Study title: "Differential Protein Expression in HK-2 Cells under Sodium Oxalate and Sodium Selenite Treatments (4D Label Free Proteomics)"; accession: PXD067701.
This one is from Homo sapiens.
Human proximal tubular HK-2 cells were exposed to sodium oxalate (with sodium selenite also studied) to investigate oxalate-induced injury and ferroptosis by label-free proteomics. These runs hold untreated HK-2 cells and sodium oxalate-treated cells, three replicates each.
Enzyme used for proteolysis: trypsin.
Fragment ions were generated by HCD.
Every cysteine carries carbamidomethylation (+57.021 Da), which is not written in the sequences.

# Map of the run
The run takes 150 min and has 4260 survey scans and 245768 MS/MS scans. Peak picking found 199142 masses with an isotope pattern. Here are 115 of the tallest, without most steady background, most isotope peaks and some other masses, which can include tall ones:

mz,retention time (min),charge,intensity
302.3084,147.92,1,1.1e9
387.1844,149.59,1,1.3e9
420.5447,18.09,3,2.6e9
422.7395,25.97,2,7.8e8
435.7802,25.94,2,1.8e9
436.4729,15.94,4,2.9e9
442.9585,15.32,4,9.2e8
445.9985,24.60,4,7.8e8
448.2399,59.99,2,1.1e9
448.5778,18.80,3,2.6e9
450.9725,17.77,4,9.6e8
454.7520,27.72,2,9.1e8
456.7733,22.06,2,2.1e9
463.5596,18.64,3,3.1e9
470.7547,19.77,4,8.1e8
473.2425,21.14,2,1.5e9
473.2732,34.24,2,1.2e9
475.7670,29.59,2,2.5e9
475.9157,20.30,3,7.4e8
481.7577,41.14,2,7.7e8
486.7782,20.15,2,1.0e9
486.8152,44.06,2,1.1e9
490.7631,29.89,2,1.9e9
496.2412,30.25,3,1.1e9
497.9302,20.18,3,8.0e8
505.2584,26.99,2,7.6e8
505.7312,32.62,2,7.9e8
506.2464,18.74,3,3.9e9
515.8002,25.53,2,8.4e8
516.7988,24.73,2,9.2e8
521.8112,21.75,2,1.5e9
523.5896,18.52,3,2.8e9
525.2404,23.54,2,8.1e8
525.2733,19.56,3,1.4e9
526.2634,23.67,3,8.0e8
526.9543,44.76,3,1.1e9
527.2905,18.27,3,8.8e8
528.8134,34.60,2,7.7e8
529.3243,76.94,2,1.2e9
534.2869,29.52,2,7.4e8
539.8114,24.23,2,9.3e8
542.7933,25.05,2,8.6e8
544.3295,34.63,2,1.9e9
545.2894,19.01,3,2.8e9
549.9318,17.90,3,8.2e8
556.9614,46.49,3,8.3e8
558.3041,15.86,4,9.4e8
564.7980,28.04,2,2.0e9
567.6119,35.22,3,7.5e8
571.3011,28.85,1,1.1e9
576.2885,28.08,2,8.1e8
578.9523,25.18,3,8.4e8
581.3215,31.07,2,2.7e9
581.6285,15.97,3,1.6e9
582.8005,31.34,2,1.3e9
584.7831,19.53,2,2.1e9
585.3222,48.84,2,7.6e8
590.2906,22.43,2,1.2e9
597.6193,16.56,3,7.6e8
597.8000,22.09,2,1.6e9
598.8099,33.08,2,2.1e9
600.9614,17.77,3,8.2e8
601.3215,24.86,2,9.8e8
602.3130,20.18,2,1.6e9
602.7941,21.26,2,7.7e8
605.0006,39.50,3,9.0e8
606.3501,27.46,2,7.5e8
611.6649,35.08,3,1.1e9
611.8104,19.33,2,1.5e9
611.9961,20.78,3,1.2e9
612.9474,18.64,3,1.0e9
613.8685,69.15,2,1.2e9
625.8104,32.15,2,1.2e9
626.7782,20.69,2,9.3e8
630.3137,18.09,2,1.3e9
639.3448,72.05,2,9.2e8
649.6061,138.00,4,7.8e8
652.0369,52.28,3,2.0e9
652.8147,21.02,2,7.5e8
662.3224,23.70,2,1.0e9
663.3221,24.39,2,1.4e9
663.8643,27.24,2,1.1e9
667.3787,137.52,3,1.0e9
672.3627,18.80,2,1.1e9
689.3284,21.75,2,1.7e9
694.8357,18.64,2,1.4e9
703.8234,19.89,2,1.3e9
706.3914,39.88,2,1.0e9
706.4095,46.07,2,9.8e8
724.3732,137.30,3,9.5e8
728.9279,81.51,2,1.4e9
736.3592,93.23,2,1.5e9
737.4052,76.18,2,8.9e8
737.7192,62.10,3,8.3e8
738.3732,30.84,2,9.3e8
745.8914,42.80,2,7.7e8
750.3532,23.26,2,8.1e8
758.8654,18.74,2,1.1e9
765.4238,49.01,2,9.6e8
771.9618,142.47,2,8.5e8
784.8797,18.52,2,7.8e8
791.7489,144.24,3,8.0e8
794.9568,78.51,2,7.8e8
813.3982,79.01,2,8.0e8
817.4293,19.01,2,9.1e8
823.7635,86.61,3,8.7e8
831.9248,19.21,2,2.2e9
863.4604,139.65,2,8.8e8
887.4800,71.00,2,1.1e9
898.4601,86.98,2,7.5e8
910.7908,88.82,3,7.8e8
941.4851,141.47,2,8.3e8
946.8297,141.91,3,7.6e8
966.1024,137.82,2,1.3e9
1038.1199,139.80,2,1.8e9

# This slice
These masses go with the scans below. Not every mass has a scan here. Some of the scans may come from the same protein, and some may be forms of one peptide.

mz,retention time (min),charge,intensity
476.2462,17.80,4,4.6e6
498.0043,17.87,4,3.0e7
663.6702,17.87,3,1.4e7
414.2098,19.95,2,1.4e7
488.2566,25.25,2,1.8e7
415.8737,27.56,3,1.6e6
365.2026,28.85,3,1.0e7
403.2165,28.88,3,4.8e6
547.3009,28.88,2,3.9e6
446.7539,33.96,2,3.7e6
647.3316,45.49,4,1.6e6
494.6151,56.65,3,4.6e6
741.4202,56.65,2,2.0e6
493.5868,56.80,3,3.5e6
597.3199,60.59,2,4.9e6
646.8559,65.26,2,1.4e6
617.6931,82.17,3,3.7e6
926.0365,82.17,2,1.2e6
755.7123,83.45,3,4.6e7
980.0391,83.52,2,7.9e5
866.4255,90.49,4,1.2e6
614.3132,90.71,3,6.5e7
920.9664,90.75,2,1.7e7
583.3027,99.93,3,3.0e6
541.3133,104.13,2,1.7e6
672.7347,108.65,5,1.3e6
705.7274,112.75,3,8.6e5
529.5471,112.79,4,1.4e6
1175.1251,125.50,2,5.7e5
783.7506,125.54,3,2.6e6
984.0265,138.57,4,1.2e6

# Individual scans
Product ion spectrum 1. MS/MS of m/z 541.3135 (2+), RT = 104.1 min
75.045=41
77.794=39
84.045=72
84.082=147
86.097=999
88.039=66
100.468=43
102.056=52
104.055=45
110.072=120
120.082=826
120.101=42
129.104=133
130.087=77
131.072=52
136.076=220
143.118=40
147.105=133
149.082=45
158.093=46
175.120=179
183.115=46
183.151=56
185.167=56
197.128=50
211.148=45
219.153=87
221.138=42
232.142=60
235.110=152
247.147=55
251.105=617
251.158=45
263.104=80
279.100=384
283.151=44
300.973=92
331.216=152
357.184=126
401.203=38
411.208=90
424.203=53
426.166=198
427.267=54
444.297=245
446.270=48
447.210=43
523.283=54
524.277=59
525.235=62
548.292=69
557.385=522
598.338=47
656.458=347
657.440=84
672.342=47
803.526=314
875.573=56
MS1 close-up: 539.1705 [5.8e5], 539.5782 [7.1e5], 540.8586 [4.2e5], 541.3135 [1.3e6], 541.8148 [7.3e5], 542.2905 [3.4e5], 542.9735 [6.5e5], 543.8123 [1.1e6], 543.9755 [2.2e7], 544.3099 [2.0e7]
Top hit: DYFVLLVGR
Chance of being right: 0.99
From: Molybdate-anion transporter (MFSD5, Q6N075)
Peak assignments: L/I immonium 86.097, F immonium 120.082, a2 251.105, y5 557.385, b2 279.100, y6 656.458, y7 803.526, y4 444.297, Y immonium 136.076, b3 426.166, y1 175.120, y3 331.216, int. FV-CO 219.153, a1 88.039, b4 525.235, y2 232.142, int. FV 247.147, y4-NH3 427.267, y1-NH3 158.093

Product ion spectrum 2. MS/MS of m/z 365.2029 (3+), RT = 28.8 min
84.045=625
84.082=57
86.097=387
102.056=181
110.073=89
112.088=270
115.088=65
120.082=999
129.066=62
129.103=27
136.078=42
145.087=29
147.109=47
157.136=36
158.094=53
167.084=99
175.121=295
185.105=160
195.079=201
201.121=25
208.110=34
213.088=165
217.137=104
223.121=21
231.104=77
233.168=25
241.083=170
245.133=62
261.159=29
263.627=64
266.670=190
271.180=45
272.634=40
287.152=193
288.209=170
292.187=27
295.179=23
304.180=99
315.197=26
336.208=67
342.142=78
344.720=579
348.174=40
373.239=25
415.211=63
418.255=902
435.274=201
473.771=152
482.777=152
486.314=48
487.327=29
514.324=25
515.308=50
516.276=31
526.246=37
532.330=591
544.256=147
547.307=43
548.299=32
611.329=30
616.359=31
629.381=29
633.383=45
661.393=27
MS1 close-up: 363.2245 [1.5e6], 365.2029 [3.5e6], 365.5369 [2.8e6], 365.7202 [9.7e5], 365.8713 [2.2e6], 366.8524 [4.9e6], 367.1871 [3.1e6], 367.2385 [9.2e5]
Top hit: EEFRPFIR
Chance of being right: 0.99
From: Protein RER1 (RER1, O15258)
Peak assignments: F immonium 120.082, y6²⁺ 418.255, E-H2O immonium 84.045, y4 532.330, y5²⁺ 344.720, L/I immonium 86.097, y1 175.121, R-NH3 immonium 112.088, y3 435.274, y4²⁺ 266.670, a1 102.056, y2 288.209, b2-H2O 241.083, y7²⁺ 482.777, y7-H2O²⁺ 473.771, b4-H2O 544.256, int. PF-CO 217.137, int. FR 304.180, y5-NH3²⁺ 336.208, int. PF 245.133, y1-NH3 158.094, y4-NH3 515.308, y2-NH3 271.180, b4-H2O²⁺ 272.634

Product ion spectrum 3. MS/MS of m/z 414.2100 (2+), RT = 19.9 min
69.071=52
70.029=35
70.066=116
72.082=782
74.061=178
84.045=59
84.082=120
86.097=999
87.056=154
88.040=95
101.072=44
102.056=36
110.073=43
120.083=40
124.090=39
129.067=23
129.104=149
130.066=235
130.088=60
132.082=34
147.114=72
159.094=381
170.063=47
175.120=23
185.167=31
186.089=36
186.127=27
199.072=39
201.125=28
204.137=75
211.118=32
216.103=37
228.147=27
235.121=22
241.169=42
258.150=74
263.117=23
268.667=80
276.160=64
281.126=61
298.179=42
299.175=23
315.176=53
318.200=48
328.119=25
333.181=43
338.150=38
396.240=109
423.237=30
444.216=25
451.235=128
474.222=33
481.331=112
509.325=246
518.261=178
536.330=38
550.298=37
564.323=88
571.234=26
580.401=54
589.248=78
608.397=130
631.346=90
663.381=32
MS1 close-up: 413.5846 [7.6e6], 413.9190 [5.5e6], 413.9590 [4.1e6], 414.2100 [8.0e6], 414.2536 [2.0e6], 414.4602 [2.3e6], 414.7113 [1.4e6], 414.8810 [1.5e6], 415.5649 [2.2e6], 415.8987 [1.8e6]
Top hit: no confident match

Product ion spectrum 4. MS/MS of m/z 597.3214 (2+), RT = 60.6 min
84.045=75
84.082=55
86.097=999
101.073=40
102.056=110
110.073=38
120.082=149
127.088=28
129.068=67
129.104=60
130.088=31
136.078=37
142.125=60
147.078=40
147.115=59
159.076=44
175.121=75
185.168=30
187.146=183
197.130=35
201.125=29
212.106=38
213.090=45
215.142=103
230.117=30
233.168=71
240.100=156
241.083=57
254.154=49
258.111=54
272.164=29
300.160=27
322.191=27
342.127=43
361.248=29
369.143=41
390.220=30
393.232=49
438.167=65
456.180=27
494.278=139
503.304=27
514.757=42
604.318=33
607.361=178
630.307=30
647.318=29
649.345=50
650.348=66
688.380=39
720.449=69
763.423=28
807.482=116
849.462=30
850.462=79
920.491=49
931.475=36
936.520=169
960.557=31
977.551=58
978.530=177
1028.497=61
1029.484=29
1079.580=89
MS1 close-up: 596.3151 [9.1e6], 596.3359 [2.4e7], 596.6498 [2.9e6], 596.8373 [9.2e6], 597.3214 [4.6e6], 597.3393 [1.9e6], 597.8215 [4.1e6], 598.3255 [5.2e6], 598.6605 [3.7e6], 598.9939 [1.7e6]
Top hit: EQESLLTAFR
Chance of being right: 0.99
From: Ataxin-10 (ATXN10, Q9UBB4)
Peak assignments: L/I immonium 86.097, int. LT-CO 187.146, y5 607.361, y8 936.520, b2-H2O 240.100, F immonium 120.082, y4 494.278, y7 807.482, a1 102.056, int. LT 215.142, E-H2O immonium 84.045, y1 175.121, y6 720.449, b2-NH3 241.083, b2 258.111, y3 393.232, b3-H2O 369.143, Q immonium 101.073, int. LT-H2O 197.130, a2 230.117, int. SL 201.125, b4-H2O 456.180, y2 322.191

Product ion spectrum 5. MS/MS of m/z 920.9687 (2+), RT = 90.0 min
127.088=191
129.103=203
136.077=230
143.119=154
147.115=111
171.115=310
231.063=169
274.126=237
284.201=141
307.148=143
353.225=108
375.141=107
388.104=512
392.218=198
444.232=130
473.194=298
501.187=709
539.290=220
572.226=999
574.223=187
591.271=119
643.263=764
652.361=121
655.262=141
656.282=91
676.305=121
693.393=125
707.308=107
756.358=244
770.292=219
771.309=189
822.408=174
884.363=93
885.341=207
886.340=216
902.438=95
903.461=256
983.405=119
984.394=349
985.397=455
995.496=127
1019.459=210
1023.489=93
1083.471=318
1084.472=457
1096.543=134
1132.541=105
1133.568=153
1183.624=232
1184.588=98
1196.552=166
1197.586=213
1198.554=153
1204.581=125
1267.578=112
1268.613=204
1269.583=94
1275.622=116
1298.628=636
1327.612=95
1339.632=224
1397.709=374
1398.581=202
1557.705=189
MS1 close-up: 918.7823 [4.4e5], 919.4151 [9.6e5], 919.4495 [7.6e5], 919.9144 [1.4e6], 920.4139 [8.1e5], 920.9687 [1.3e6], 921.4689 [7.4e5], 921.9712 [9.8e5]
Top hit: AVLCVDSTDDLLFTGSK
Chance of being right: 0.99
From: Kinesin-like protein KIF21A (KIF21A, Q7Z4S6)
Peak assignments: y12 1298.628, y13 1397.709, b2 171.115, y5 539.290, y1-H2O 129.103, y4 392.218, y14 1557.705, a2 143.119, b3 284.201, y10 1096.543, b4 444.232, y9 995.496, y6 652.361, y1 147.115

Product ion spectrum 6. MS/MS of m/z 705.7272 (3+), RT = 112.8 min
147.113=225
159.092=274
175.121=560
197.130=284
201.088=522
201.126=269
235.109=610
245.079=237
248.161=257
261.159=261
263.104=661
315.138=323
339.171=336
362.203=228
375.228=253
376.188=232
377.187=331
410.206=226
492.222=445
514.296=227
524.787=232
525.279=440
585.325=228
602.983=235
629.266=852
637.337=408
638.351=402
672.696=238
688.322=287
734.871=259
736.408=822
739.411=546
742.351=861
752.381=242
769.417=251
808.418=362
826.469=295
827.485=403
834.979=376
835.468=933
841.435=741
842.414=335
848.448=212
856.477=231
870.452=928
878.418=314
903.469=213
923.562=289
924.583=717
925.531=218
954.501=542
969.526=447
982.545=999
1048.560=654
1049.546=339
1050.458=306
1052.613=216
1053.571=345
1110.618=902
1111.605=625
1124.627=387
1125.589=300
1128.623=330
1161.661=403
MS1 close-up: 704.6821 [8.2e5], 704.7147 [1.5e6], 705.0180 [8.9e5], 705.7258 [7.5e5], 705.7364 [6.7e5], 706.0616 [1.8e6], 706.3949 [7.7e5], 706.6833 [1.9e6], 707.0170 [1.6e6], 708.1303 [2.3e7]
Top hit: VPLHSLACLGLLVLHDSDR
Chance of being right: 0.99
From: Molybdate-anion transporter (MFSD5, Q6N075)
Peak assignments: y6 742.351, y5 629.266, b10 1048.560, y1 175.121, y8 954.501, b11 1161.661, y10 1124.627, y5²⁺ 315.138, b2 197.130, y13²⁺ 734.871, y18³⁺ 672.696, b10²⁺ 524.787, y16²⁺ 903.469
Probable second peptide in the scan: EAVGAFVVFDISR [z=2] - b2 201.088, y5 637.337, y7 835.468, y8 982.545, y9 1053.571

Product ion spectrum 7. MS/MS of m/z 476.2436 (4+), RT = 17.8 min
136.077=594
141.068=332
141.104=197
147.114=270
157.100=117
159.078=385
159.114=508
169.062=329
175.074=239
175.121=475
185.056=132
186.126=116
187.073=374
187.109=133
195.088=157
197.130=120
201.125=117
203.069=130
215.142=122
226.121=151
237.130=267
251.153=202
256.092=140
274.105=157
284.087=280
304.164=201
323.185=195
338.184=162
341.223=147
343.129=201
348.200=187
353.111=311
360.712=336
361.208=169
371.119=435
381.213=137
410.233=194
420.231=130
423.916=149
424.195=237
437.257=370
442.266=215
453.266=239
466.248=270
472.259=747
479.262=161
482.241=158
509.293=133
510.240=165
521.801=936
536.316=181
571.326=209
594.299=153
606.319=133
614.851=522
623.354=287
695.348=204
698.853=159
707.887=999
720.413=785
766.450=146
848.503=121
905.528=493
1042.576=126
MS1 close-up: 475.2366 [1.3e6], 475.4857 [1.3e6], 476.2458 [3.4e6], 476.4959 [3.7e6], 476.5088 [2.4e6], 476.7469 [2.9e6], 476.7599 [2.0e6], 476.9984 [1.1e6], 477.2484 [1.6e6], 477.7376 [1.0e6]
Top hit: EGDSVGESVHGKPSVVYR
Chance of being right: 0.90
From: Protein RER1 (RER1, O15258)
Peak assignments: y13²⁺ 707.887, y9²⁺ 521.801, y6 720.413, y13³⁺ 472.259, Y immonium 136.077, y11²⁺ 614.851, int. SV-CO 159.114, y8 905.528, y1 175.121, b4-H2O 371.119, a2 159.078, b2 187.073, y3 437.257, y6²⁺ 360.712, b2-H2O 169.062, y5 623.354, b3-H2O 284.087, y8²⁺ 453.266, int. DS-CO 175.074, y10²⁺ 571.326, int. HGK 323.185, y11³⁺ 410.233, y9³⁺ 348.200, y4 536.316, y2 338.184, a3 274.105, int. HG 195.088, int. SV 187.109, y5-NH3 606.319, int. DS-H2O 185.056, int. DS 203.069, y3-NH3 420.231, y9 1042.576, y7 848.503, int. VG 157.100, int. GK 186.126

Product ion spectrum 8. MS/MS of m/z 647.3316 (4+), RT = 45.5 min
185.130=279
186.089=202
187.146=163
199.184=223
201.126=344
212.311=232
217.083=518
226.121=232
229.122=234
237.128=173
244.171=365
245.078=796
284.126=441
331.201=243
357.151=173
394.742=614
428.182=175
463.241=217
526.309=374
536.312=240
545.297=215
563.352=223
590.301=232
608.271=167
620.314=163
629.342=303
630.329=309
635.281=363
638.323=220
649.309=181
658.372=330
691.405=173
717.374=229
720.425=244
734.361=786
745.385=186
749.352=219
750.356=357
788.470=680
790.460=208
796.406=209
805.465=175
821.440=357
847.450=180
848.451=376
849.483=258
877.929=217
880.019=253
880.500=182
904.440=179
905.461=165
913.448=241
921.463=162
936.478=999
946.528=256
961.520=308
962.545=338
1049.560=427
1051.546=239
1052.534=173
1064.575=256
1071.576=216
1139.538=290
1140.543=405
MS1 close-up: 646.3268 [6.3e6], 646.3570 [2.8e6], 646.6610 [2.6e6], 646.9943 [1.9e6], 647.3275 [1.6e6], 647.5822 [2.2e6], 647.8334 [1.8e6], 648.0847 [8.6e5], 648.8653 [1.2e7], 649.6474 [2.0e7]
Top hit: EKIEGCHICTSVTPGEPQVFLGK
Chance of being right: 0.60
From: Kinesin-like protein KIF21A (KIF21A, Q7Z4S6), if the peptide is right
Peak assignments: y7 788.470, y7²⁺ 394.742, y5 563.352, b13-H2O²⁺ 749.352, y10 1071.576, y6 691.405

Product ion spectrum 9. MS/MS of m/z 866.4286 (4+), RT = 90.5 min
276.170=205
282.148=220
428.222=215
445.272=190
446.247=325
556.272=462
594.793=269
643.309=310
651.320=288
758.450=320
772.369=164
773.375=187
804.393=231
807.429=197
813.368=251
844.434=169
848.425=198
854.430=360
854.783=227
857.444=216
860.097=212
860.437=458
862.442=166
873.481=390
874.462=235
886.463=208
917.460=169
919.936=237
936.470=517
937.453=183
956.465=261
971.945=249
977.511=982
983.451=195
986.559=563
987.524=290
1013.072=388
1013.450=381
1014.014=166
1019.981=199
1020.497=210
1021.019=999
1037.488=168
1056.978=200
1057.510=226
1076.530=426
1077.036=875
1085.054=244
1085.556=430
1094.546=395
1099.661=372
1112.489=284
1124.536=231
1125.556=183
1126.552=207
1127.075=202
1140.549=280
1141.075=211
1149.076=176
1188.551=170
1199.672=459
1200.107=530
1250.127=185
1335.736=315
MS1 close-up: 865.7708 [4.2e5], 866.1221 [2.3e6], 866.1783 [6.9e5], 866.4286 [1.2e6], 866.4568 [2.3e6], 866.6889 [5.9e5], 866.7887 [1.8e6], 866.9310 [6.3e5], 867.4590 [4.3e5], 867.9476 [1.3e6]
Top hit: none found

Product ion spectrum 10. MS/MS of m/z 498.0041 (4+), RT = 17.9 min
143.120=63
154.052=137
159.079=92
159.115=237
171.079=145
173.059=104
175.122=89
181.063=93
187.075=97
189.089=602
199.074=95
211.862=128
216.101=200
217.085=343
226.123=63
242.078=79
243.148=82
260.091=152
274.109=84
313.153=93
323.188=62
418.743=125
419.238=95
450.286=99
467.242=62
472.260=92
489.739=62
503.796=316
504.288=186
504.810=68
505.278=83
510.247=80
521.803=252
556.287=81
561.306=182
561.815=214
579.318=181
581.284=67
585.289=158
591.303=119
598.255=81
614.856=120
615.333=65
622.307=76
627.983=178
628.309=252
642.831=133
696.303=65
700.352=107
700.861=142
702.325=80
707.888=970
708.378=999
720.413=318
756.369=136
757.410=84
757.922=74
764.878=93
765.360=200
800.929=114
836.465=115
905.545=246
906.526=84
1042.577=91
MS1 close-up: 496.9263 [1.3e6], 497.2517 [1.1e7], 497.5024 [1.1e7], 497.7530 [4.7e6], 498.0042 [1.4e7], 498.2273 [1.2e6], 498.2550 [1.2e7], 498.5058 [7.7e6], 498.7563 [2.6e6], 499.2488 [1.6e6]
Against scan 7, the neutral mass is about 87.04 Da heavier. Recurring here: scan 7's y1, y6, y8, y9, y9²⁺, y11²⁺, y13²⁺ and y13³⁺. Shifted by that mass: scan 7's b2 to 274.109 (b3 here).
Top hit: SEGDSVGESVHGKPSVVYR
Chance of being right: 0.90
From: Protein RER1 (RER1, O15258)
Peak assignments: y13²⁺ 707.888, a2 189.089, b2 217.085, y6 720.413, y9²⁺ 521.803, y8 905.545, int. GDS 260.091, y11²⁺ 614.856, y15²⁺ 800.929, b2-H2O 199.074, y13³⁺ 472.260, y9 1042.577, y1 175.122, b3 274.109, y14²⁺ 757.410, y14³⁺ 505.278, int. GDS-H2O 242.078, int. HGK 323.188

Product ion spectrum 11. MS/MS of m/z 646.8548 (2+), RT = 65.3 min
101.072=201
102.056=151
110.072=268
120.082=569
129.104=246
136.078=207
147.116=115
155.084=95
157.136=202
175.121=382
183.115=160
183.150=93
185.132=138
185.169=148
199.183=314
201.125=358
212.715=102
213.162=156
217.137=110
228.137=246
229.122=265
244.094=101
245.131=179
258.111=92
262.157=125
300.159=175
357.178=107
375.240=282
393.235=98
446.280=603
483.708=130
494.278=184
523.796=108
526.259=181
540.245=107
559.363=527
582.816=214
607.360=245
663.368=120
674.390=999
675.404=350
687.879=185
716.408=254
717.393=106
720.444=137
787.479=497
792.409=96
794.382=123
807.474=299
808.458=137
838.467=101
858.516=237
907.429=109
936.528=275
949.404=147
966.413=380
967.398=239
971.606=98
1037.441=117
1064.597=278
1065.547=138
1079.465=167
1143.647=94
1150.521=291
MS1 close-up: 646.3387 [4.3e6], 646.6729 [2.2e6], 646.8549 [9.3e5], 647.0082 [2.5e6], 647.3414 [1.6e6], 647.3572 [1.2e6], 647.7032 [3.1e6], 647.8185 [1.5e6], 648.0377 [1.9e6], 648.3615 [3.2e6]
Against scan 4, the neutral mass is about 99.07 Da heavier. Shared peaks include that scan's y1, y3, y4, y5, y6, y7 and y8. Moved by the same mass: that scan's b2 to 357.178 (b3 here).
Top hit: VEQESLLTAFR
Chance of being right: 0.99
From: Ataxin-10 (ATXN10, Q9UBB4)
Peak assignments: F immonium 120.082, y1 175.121, a2 201.125, y7 807.474, y9 1064.597, y8 936.528, b2 229.122, y5 607.360, Q immonium 101.072, y4 494.278, E immonium 102.056, y6 720.444, y9-H2O²⁺ 523.796, b3 357.178, y3 393.235

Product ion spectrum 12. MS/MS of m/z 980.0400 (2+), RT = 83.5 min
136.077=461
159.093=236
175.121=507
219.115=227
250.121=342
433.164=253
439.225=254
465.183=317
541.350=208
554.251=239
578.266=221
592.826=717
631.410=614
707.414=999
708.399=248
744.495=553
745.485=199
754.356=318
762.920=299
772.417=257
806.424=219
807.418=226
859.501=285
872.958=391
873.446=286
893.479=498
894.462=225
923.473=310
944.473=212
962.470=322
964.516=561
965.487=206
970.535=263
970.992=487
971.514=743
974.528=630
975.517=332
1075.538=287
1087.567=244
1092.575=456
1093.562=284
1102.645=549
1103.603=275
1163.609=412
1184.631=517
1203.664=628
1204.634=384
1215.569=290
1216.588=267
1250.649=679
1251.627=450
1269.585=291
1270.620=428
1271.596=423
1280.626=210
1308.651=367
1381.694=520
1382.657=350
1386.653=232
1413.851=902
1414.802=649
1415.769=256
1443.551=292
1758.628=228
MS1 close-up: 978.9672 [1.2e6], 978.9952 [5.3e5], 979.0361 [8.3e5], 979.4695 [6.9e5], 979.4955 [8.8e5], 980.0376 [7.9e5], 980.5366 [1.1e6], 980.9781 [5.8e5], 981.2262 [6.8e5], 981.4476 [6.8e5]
Top hit: ITSDEPLTKDDIPVFLR
Chance of being right: 0.99
From: Ataxin-10 (ATXN10, Q9UBB4)
Peak assignments: y12²⁺ 707.414, precursor-NH3²⁺ 971.514, y8 974.528, y10 1203.664, y9 1102.645, y1 175.121, y15²⁺ 872.958, y16²⁺ 923.473, y13-H2O²⁺ 762.920, b11 1215.569, y7 859.501

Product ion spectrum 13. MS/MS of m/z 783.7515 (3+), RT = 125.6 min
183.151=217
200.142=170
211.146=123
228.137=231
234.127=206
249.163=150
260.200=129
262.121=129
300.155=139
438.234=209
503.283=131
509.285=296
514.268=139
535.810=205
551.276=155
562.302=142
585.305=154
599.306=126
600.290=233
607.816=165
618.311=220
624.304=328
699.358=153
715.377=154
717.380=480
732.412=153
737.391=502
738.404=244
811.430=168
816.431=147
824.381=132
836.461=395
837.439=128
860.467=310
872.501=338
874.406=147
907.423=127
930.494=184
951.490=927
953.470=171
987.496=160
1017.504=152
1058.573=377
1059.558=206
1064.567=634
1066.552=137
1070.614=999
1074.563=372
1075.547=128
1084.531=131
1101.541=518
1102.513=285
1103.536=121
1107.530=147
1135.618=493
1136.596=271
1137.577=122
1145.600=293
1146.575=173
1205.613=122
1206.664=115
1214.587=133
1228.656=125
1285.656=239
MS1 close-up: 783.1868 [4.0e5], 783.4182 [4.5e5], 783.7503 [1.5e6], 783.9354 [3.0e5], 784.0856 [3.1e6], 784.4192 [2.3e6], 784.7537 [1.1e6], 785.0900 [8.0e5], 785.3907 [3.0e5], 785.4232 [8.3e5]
Top hit: MKELEENLNIAIDVIDAYQK
Chance of being right: 0.99
From: Ataxin-10 (ATXN10, Q9UBB4)
Peak assignments: y8 951.490, y9 1064.567, b9 1101.541, y6 737.391, y10 1135.618, y7 836.461, y5 624.304, y4 509.285, y13²⁺ 738.404, b11 1285.656, y3 438.234, b10²⁺ 607.816, b8 987.496, b9²⁺ 551.276, b7 874.406, b10-NH3²⁺ 599.306

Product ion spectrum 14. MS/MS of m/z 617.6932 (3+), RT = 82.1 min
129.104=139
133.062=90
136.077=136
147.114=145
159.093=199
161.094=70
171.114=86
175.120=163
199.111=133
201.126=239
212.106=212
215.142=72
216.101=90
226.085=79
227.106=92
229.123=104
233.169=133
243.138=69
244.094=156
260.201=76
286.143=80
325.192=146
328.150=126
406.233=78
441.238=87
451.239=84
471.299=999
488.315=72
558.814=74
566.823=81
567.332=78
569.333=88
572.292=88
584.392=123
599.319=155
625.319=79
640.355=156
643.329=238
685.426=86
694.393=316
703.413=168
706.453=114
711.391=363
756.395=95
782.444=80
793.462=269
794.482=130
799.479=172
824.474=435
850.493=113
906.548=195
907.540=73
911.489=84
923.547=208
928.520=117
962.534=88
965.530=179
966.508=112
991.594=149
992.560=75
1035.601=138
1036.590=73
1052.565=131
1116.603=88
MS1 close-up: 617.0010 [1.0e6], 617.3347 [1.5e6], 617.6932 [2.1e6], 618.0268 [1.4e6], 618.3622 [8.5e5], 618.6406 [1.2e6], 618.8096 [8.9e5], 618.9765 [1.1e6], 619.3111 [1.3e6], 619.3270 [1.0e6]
Top hit: FILHEALVENTIPNIK
Chance of being right: 0.99
From: Opioid growth factor receptor-like protein 1 (OGFRL1, Q5TC84)
Peak assignments: y4 471.299, b7 824.474, b6 711.391, b8 923.547, y7 799.479, b5 640.355, int. IPN 325.192, y1 147.114, y1-H2O 129.104, a2 233.169, y5 584.392, y8 928.520, y6 685.426, int. LHEA 451.239, y8-NH3 911.489, y7-NH3 782.444, y2 260.201

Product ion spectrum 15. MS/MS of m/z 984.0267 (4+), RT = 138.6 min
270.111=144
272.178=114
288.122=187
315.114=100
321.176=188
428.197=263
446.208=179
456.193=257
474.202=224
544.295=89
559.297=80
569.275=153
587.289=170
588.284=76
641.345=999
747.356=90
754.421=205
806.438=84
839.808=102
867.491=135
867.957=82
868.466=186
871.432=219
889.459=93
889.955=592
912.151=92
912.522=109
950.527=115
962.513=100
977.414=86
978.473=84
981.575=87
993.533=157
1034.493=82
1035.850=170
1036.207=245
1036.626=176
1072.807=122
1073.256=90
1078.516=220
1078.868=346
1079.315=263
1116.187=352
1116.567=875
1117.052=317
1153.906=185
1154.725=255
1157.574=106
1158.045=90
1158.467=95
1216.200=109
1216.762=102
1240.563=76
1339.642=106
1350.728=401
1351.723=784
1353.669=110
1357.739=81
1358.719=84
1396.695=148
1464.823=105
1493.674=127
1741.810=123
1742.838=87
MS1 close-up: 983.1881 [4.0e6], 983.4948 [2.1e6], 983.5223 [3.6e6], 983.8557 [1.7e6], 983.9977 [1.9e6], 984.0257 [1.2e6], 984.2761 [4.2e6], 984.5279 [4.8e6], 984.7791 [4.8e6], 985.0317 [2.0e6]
Top hit: ESAWILQQEDTDRPSISSNRPWGLVSLLLPSAPNR
Chance of being right: 0.60
From: Poly(A) RNA polymerase, mitochondrial (MTPAP, Q9NVV4), if the peptide is right
Peak assignments: y6 641.345, b4-H2O 456.193, b4 474.202, y7 754.421, y6²⁺ 321.176, b3 288.122, a4 446.208, b5 587.289, b5-H2O 569.275, b3-H2O 270.111, b20²⁺ 1157.574, y23³⁺ 839.808, y5 544.295, y25-NH3²⁺ 1358.719, a5 559.297

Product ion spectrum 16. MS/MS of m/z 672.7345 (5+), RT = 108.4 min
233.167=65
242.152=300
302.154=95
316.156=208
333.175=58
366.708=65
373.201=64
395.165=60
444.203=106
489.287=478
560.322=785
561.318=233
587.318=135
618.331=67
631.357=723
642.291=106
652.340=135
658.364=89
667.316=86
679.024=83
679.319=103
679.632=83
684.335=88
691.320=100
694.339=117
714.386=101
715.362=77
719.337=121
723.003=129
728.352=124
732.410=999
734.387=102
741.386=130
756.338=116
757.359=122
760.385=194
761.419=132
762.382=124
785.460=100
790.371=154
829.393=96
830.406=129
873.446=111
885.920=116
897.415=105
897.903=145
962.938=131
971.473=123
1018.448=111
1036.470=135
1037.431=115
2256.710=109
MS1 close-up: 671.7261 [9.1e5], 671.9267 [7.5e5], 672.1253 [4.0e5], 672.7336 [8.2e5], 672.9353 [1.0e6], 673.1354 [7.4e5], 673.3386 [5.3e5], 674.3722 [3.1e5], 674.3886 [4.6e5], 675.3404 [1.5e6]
Top hit: SDLQMAVLSFEKDDDHNGHIDFITAASNLR
Chance of being right: 0.60
From: Ubiquitin-like modifier-activating enzyme 6 (UBA6, A0AVT1), if the peptide is right
Peak assignments: y7 732.410, y5 560.322, y6 631.357, y4 489.287, int. LQ 242.152, b3 316.156, b14²⁺ 790.371, b7-NH3 728.352, b4 444.203, y7-H2O 714.386, y7-NH3 715.362, y7²⁺ 366.708

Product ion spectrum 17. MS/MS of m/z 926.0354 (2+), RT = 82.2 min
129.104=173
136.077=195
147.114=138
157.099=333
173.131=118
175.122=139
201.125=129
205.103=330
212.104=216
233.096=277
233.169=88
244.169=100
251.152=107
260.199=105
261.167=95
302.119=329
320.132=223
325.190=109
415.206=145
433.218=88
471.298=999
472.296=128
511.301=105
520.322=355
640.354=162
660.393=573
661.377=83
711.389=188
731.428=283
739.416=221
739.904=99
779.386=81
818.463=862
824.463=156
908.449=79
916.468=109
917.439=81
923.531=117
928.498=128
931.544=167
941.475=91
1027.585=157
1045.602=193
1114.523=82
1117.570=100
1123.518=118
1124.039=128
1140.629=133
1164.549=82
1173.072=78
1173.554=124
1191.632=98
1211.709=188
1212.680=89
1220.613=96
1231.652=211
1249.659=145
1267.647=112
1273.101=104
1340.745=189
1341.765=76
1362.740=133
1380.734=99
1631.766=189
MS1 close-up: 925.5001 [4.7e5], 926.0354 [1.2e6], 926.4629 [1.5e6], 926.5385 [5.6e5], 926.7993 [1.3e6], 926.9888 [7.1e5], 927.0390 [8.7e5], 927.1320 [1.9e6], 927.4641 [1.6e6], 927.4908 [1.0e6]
Same neutral mass as scan 14, in a different charge state and at about the same time. Shared peaks include scan 14's b5, b6, b7, b8, y1, y2 and y4.
Top hit: FILHEALVENTIPNIK
Chance of being right: 0.99
From: Opioid growth factor receptor-like protein 1 (OGFRL1, Q5TC84)
Peak assignments: y4 471.298, b13²⁺ 739.416, y12 1340.745, b6 711.389, y11 1211.709, y1-H2O 129.104, b5 640.354, y9 1027.585, b7 824.463, b11-H2O 1249.659, y1 147.114, b12-H2O 1362.740, y8 928.498, b8 923.531, b11 1267.647, int. IPN 325.190, y2 260.199, b4 511.301, b12 1380.734, a2 233.169
Probable second peptide in the scan: TMSIVSYNHLGNNDGENLSAPLQFR [z=3] - y1 175.122, b2 233.096, b3 320.132, y6 731.428, y8 931.544, y11 1231.652

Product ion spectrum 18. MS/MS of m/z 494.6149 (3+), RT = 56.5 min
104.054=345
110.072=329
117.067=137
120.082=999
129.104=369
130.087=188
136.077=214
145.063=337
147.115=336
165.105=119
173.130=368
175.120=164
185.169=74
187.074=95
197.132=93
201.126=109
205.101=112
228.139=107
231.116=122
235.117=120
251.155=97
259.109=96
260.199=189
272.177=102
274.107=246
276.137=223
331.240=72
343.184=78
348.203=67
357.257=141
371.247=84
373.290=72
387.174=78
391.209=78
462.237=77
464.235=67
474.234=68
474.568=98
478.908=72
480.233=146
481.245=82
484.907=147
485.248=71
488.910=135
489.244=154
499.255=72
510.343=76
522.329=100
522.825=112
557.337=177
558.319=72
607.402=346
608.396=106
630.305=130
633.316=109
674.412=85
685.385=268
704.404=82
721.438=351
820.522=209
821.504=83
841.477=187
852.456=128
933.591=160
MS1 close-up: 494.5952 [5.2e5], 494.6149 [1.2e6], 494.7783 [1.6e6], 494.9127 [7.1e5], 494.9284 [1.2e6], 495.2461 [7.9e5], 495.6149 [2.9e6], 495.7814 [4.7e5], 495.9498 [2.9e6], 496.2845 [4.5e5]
Top hit: SGEFQIVNPHLLK
Chance of being right: 0.99
From: Ribonucleoside-diphosphate reductase large subunit (RRM1, P23921)
Peak assignments: F immonium 120.082, y1-H2O 129.104, y6 721.438, y5 607.402, b2 145.063, y1 147.115, H immonium 110.072, b3 274.107, y7 820.522, y2 260.199, y1-NH3 130.087, y8 933.591, a2 117.067, y9-NH3²⁺ 522.825, y6-NH3 704.404, y4 510.343, y3 373.290

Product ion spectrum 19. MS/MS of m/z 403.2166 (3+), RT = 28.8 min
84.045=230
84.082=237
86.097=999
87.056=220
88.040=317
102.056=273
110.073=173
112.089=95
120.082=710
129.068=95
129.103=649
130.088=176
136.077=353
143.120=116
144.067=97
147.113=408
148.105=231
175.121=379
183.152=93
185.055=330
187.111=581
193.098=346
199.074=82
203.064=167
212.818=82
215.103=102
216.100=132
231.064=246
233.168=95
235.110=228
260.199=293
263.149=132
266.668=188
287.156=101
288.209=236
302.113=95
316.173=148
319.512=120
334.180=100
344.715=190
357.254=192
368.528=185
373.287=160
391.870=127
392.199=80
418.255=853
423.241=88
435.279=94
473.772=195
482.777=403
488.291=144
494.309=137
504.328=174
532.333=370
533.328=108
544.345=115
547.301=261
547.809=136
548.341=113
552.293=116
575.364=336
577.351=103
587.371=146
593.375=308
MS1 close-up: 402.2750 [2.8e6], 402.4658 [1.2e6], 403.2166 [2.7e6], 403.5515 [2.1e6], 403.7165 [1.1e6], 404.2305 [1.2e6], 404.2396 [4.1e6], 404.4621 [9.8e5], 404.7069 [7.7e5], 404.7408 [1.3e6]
Compared with scan 2, the neutral mass is about 114.04 Da heavier. The two peak together, so the shorter may have broken off the longer in the ion source. Shared peaks include scan 2's y1, y2, y3, y4, y4²⁺, y5²⁺, y6²⁺ and y7²⁺.
Top hit: NEEFRPFIR
Chance of being right: 0.99
From: Protein RER1 (RER1, O15258)
Peak assignments: L/I immonium 86.097, y6²⁺ 418.255, F immonium 120.082, y7²⁺ 482.777, y1 175.121, y4 532.333, E immonium 102.056, y8²⁺ 547.301, y2 288.209, E-H2O immonium 84.045, a1 87.056, y7-H2O²⁺ 473.772, y5²⁺ 344.715, y4²⁺ 266.668, a2 216.100, R-NH3 immonium 112.089, y3 435.279

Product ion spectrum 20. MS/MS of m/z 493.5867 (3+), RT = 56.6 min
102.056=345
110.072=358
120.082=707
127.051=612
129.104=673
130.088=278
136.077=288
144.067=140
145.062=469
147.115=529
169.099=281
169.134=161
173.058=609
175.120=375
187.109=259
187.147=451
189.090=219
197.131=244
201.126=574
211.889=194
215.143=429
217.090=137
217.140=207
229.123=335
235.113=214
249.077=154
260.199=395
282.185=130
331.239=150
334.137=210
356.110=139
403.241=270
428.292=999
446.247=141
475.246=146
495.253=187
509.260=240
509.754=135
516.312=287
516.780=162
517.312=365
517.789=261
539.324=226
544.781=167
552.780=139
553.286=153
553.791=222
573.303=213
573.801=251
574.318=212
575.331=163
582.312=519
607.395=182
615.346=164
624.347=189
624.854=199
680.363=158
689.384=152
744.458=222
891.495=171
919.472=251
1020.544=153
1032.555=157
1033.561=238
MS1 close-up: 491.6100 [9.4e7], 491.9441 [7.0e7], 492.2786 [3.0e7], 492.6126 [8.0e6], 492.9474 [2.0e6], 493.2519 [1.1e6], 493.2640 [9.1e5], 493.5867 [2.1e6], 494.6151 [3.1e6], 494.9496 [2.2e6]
Top hit: TCAGGLRCLLSDR
Chance of being right: 0.90
From: Molybdate-anion transporter (MFSD5, Q6N075)
Peak assignments: y1 175.120, y7 919.472, y10²⁺ 573.801, y3²⁺ 189.090, y8²⁺ 516.780, y8 1032.555

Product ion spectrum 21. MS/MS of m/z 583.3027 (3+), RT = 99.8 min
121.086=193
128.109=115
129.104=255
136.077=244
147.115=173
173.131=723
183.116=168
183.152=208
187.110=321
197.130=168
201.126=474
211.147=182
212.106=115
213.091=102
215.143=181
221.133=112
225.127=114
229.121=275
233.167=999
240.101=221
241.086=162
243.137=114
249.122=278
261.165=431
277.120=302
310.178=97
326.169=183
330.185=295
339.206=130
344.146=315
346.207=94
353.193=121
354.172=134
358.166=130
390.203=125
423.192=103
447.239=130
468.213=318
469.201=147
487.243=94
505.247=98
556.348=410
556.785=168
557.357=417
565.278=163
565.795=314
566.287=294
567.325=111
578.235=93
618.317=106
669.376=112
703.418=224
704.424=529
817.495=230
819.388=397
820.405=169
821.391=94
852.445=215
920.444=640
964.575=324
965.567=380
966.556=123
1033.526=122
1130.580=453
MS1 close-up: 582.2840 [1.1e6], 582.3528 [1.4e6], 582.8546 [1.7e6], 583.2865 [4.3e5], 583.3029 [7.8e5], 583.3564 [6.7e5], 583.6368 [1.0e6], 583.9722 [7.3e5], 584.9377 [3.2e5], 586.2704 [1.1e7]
Top hit: LFELDPLTGEWHYK
Chance of being right: 0.99
From: Oxysterol-binding protein-related protein 8 (OSBPL8, Q9BZF1)
Peak assignments: a2 233.167, y7 920.444, y9 1130.580, b2 261.165, y6 819.388, y9²⁺ 565.795, y1-H2O 129.104, Y immonium 136.077, y1 147.115, y9-H2O²⁺ 556.785, y3 447.239, int. ELD 358.166, b3 390.203, y8 1033.526, b5 618.317, y2 310.178

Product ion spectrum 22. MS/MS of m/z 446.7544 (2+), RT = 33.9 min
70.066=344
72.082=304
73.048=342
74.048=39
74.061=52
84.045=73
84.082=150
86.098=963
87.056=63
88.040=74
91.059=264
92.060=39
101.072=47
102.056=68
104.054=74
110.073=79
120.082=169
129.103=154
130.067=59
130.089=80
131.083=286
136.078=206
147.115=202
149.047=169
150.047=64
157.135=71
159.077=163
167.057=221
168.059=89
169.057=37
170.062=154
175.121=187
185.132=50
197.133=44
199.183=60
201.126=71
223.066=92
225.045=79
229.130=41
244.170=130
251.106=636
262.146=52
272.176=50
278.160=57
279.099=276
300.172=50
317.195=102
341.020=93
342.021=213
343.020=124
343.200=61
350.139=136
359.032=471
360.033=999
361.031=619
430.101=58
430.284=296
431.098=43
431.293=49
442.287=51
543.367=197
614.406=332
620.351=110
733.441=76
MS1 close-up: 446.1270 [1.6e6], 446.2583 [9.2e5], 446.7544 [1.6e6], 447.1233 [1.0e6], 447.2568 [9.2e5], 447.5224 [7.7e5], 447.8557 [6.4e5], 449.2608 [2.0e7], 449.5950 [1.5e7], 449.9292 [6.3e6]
Top hit: DYAILAAR
Chance of being right: 0.98
From: Ribonucleoside-diphosphate reductase large subunit (RRM1, P23921)
Peak assignments: L/I immonium 86.098, a2 251.106, y6 614.406, y4 430.284, b2 279.099, Y immonium 136.078, y5 543.367, y1 175.121, b3 350.139, y3 317.195, a1 88.040, y3-NH3 300.172, y2-NH3 229.130

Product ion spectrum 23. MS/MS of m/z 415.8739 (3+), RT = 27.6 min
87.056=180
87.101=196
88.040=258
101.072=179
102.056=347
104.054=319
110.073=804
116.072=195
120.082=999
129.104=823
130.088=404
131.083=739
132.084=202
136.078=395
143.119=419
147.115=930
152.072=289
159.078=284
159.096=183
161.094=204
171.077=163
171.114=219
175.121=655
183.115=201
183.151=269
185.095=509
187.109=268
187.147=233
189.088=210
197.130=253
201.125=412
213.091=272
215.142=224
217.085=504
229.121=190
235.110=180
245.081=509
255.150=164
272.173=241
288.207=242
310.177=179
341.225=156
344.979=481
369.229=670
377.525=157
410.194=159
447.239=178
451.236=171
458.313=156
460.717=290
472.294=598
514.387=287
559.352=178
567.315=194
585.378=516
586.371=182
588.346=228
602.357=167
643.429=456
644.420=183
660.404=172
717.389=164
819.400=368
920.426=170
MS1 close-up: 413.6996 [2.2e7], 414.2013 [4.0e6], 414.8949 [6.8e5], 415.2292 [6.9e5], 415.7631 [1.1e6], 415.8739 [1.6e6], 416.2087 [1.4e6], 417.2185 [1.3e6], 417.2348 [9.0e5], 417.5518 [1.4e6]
Compared with scan 21, this peptide measures about 502.29 Da lighter. Shared peaks include that scan's y1, y2, y3 and y7.
Top hit: DPLTGEWHYK
Chance of being right: 0.99
From: Oxysterol-binding protein-related protein 8 (OSBPL8, Q9BZF1)
Peak assignments: y1 147.115, y1-H2O 129.104, H immonium 110.073, a2 185.095, y1-NH3 130.088, Y immonium 136.078, E immonium 102.056, y7²⁺ 460.717, b2 213.091, a1 88.040, y2 310.177, y3 447.239, y7 920.426, y6²⁺ 410.194, y9³⁺ 377.525

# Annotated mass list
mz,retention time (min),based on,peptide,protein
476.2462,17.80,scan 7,EGDSVGESVHGKPSVVYR,RER1
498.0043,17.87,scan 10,SEGDSVGESVHGKPSVVYR,RER1
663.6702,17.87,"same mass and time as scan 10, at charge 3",SEGDSVGESVHGKPSVVYR,RER1
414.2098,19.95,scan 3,unknown,-
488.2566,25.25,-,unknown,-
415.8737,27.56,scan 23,DPLTGEWHYK,OSBPL8
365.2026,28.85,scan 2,EEFRPFIR,RER1
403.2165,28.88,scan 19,NEEFRPFIR,RER1
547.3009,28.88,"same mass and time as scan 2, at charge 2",EEFRPFIR,RER1
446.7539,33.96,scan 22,DYAILAAR,RRM1
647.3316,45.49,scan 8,EKIEGCHICTSVTPGEPQVFLGK (uncertain),"KIF21A, if the peptide is right"
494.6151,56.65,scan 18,SGEFQIVNPHLLK,RRM1
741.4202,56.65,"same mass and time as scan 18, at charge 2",SGEFQIVNPHLLK,RRM1
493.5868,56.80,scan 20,TCAGGLRCLLSDR,MFSD5
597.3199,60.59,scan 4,EQESLLTAFR,ATXN10
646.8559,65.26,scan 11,VEQESLLTAFR,ATXN10
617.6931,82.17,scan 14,FILHEALVENTIPNIK,OGFRL1
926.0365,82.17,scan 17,FILHEALVENTIPNIK,OGFRL1
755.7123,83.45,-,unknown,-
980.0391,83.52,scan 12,ITSDEPLTKDDIPVFLR,ATXN10
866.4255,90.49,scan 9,unknown,-
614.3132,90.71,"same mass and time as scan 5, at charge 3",AVLCVDSTDDLLFTGSK,KIF21A
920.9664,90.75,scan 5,AVLCVDSTDDLLFTGSK,KIF21A
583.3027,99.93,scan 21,LFELDPLTGEWHYK,OSBPL8
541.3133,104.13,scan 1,DYFVLLVGR,MFSD5
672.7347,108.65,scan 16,SDLQMAVLSFEKDDDHNGHIDFITAASNLR (uncertain),"UBA6, if the peptide is right"
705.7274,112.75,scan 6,VPLHSLACLGLLVLHDSDR,MFSD5
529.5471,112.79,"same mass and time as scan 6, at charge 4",VPLHSLACLGLLVLHDSDR,MFSD5
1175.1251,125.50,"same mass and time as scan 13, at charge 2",MKELEENLNIAIDVIDAYQK,ATXN10
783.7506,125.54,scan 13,MKELEENLNIAIDVIDAYQK,ATXN10
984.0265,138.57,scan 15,ESAWILQQEDTDRPSISSNRPWGLVSLLLPSAPNR (uncertain),"MTPAP, if the peptide is right"

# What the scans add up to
- Scans 1, 6 and 20: 3 peptides of Molybdate-anion transporter (MFSD5, Q6N075). These scans cover residues 126-134, 235-247 and 383-401 of its 450 residues.
- Scans 2, 7, 10 and 19: 4 peptides of Protein RER1 (RER1, O15258). These scans cover residues 2-20 and 106-114 of its 196 residues.
- Scans 4, 11, 12 and 13: 4 peptides of Ataxin-10 (ATXN10, Q9UBB4). These scans cover residues 123-133, 190-209 and 254-270 of its 475 residues.
- Scans 18 and 22: 2 peptides of Ribonucleoside-diphosphate reductase large subunit (RRM1, P23921). These scans cover residues 73-80 and 631-643 of its 792 residues.
- Scans 21 and 23: 2 peptides of Oxysterol-binding protein-related protein 8 (OSBPL8, Q9BZF1). These scans cover residues 731-744 of its 889 residues.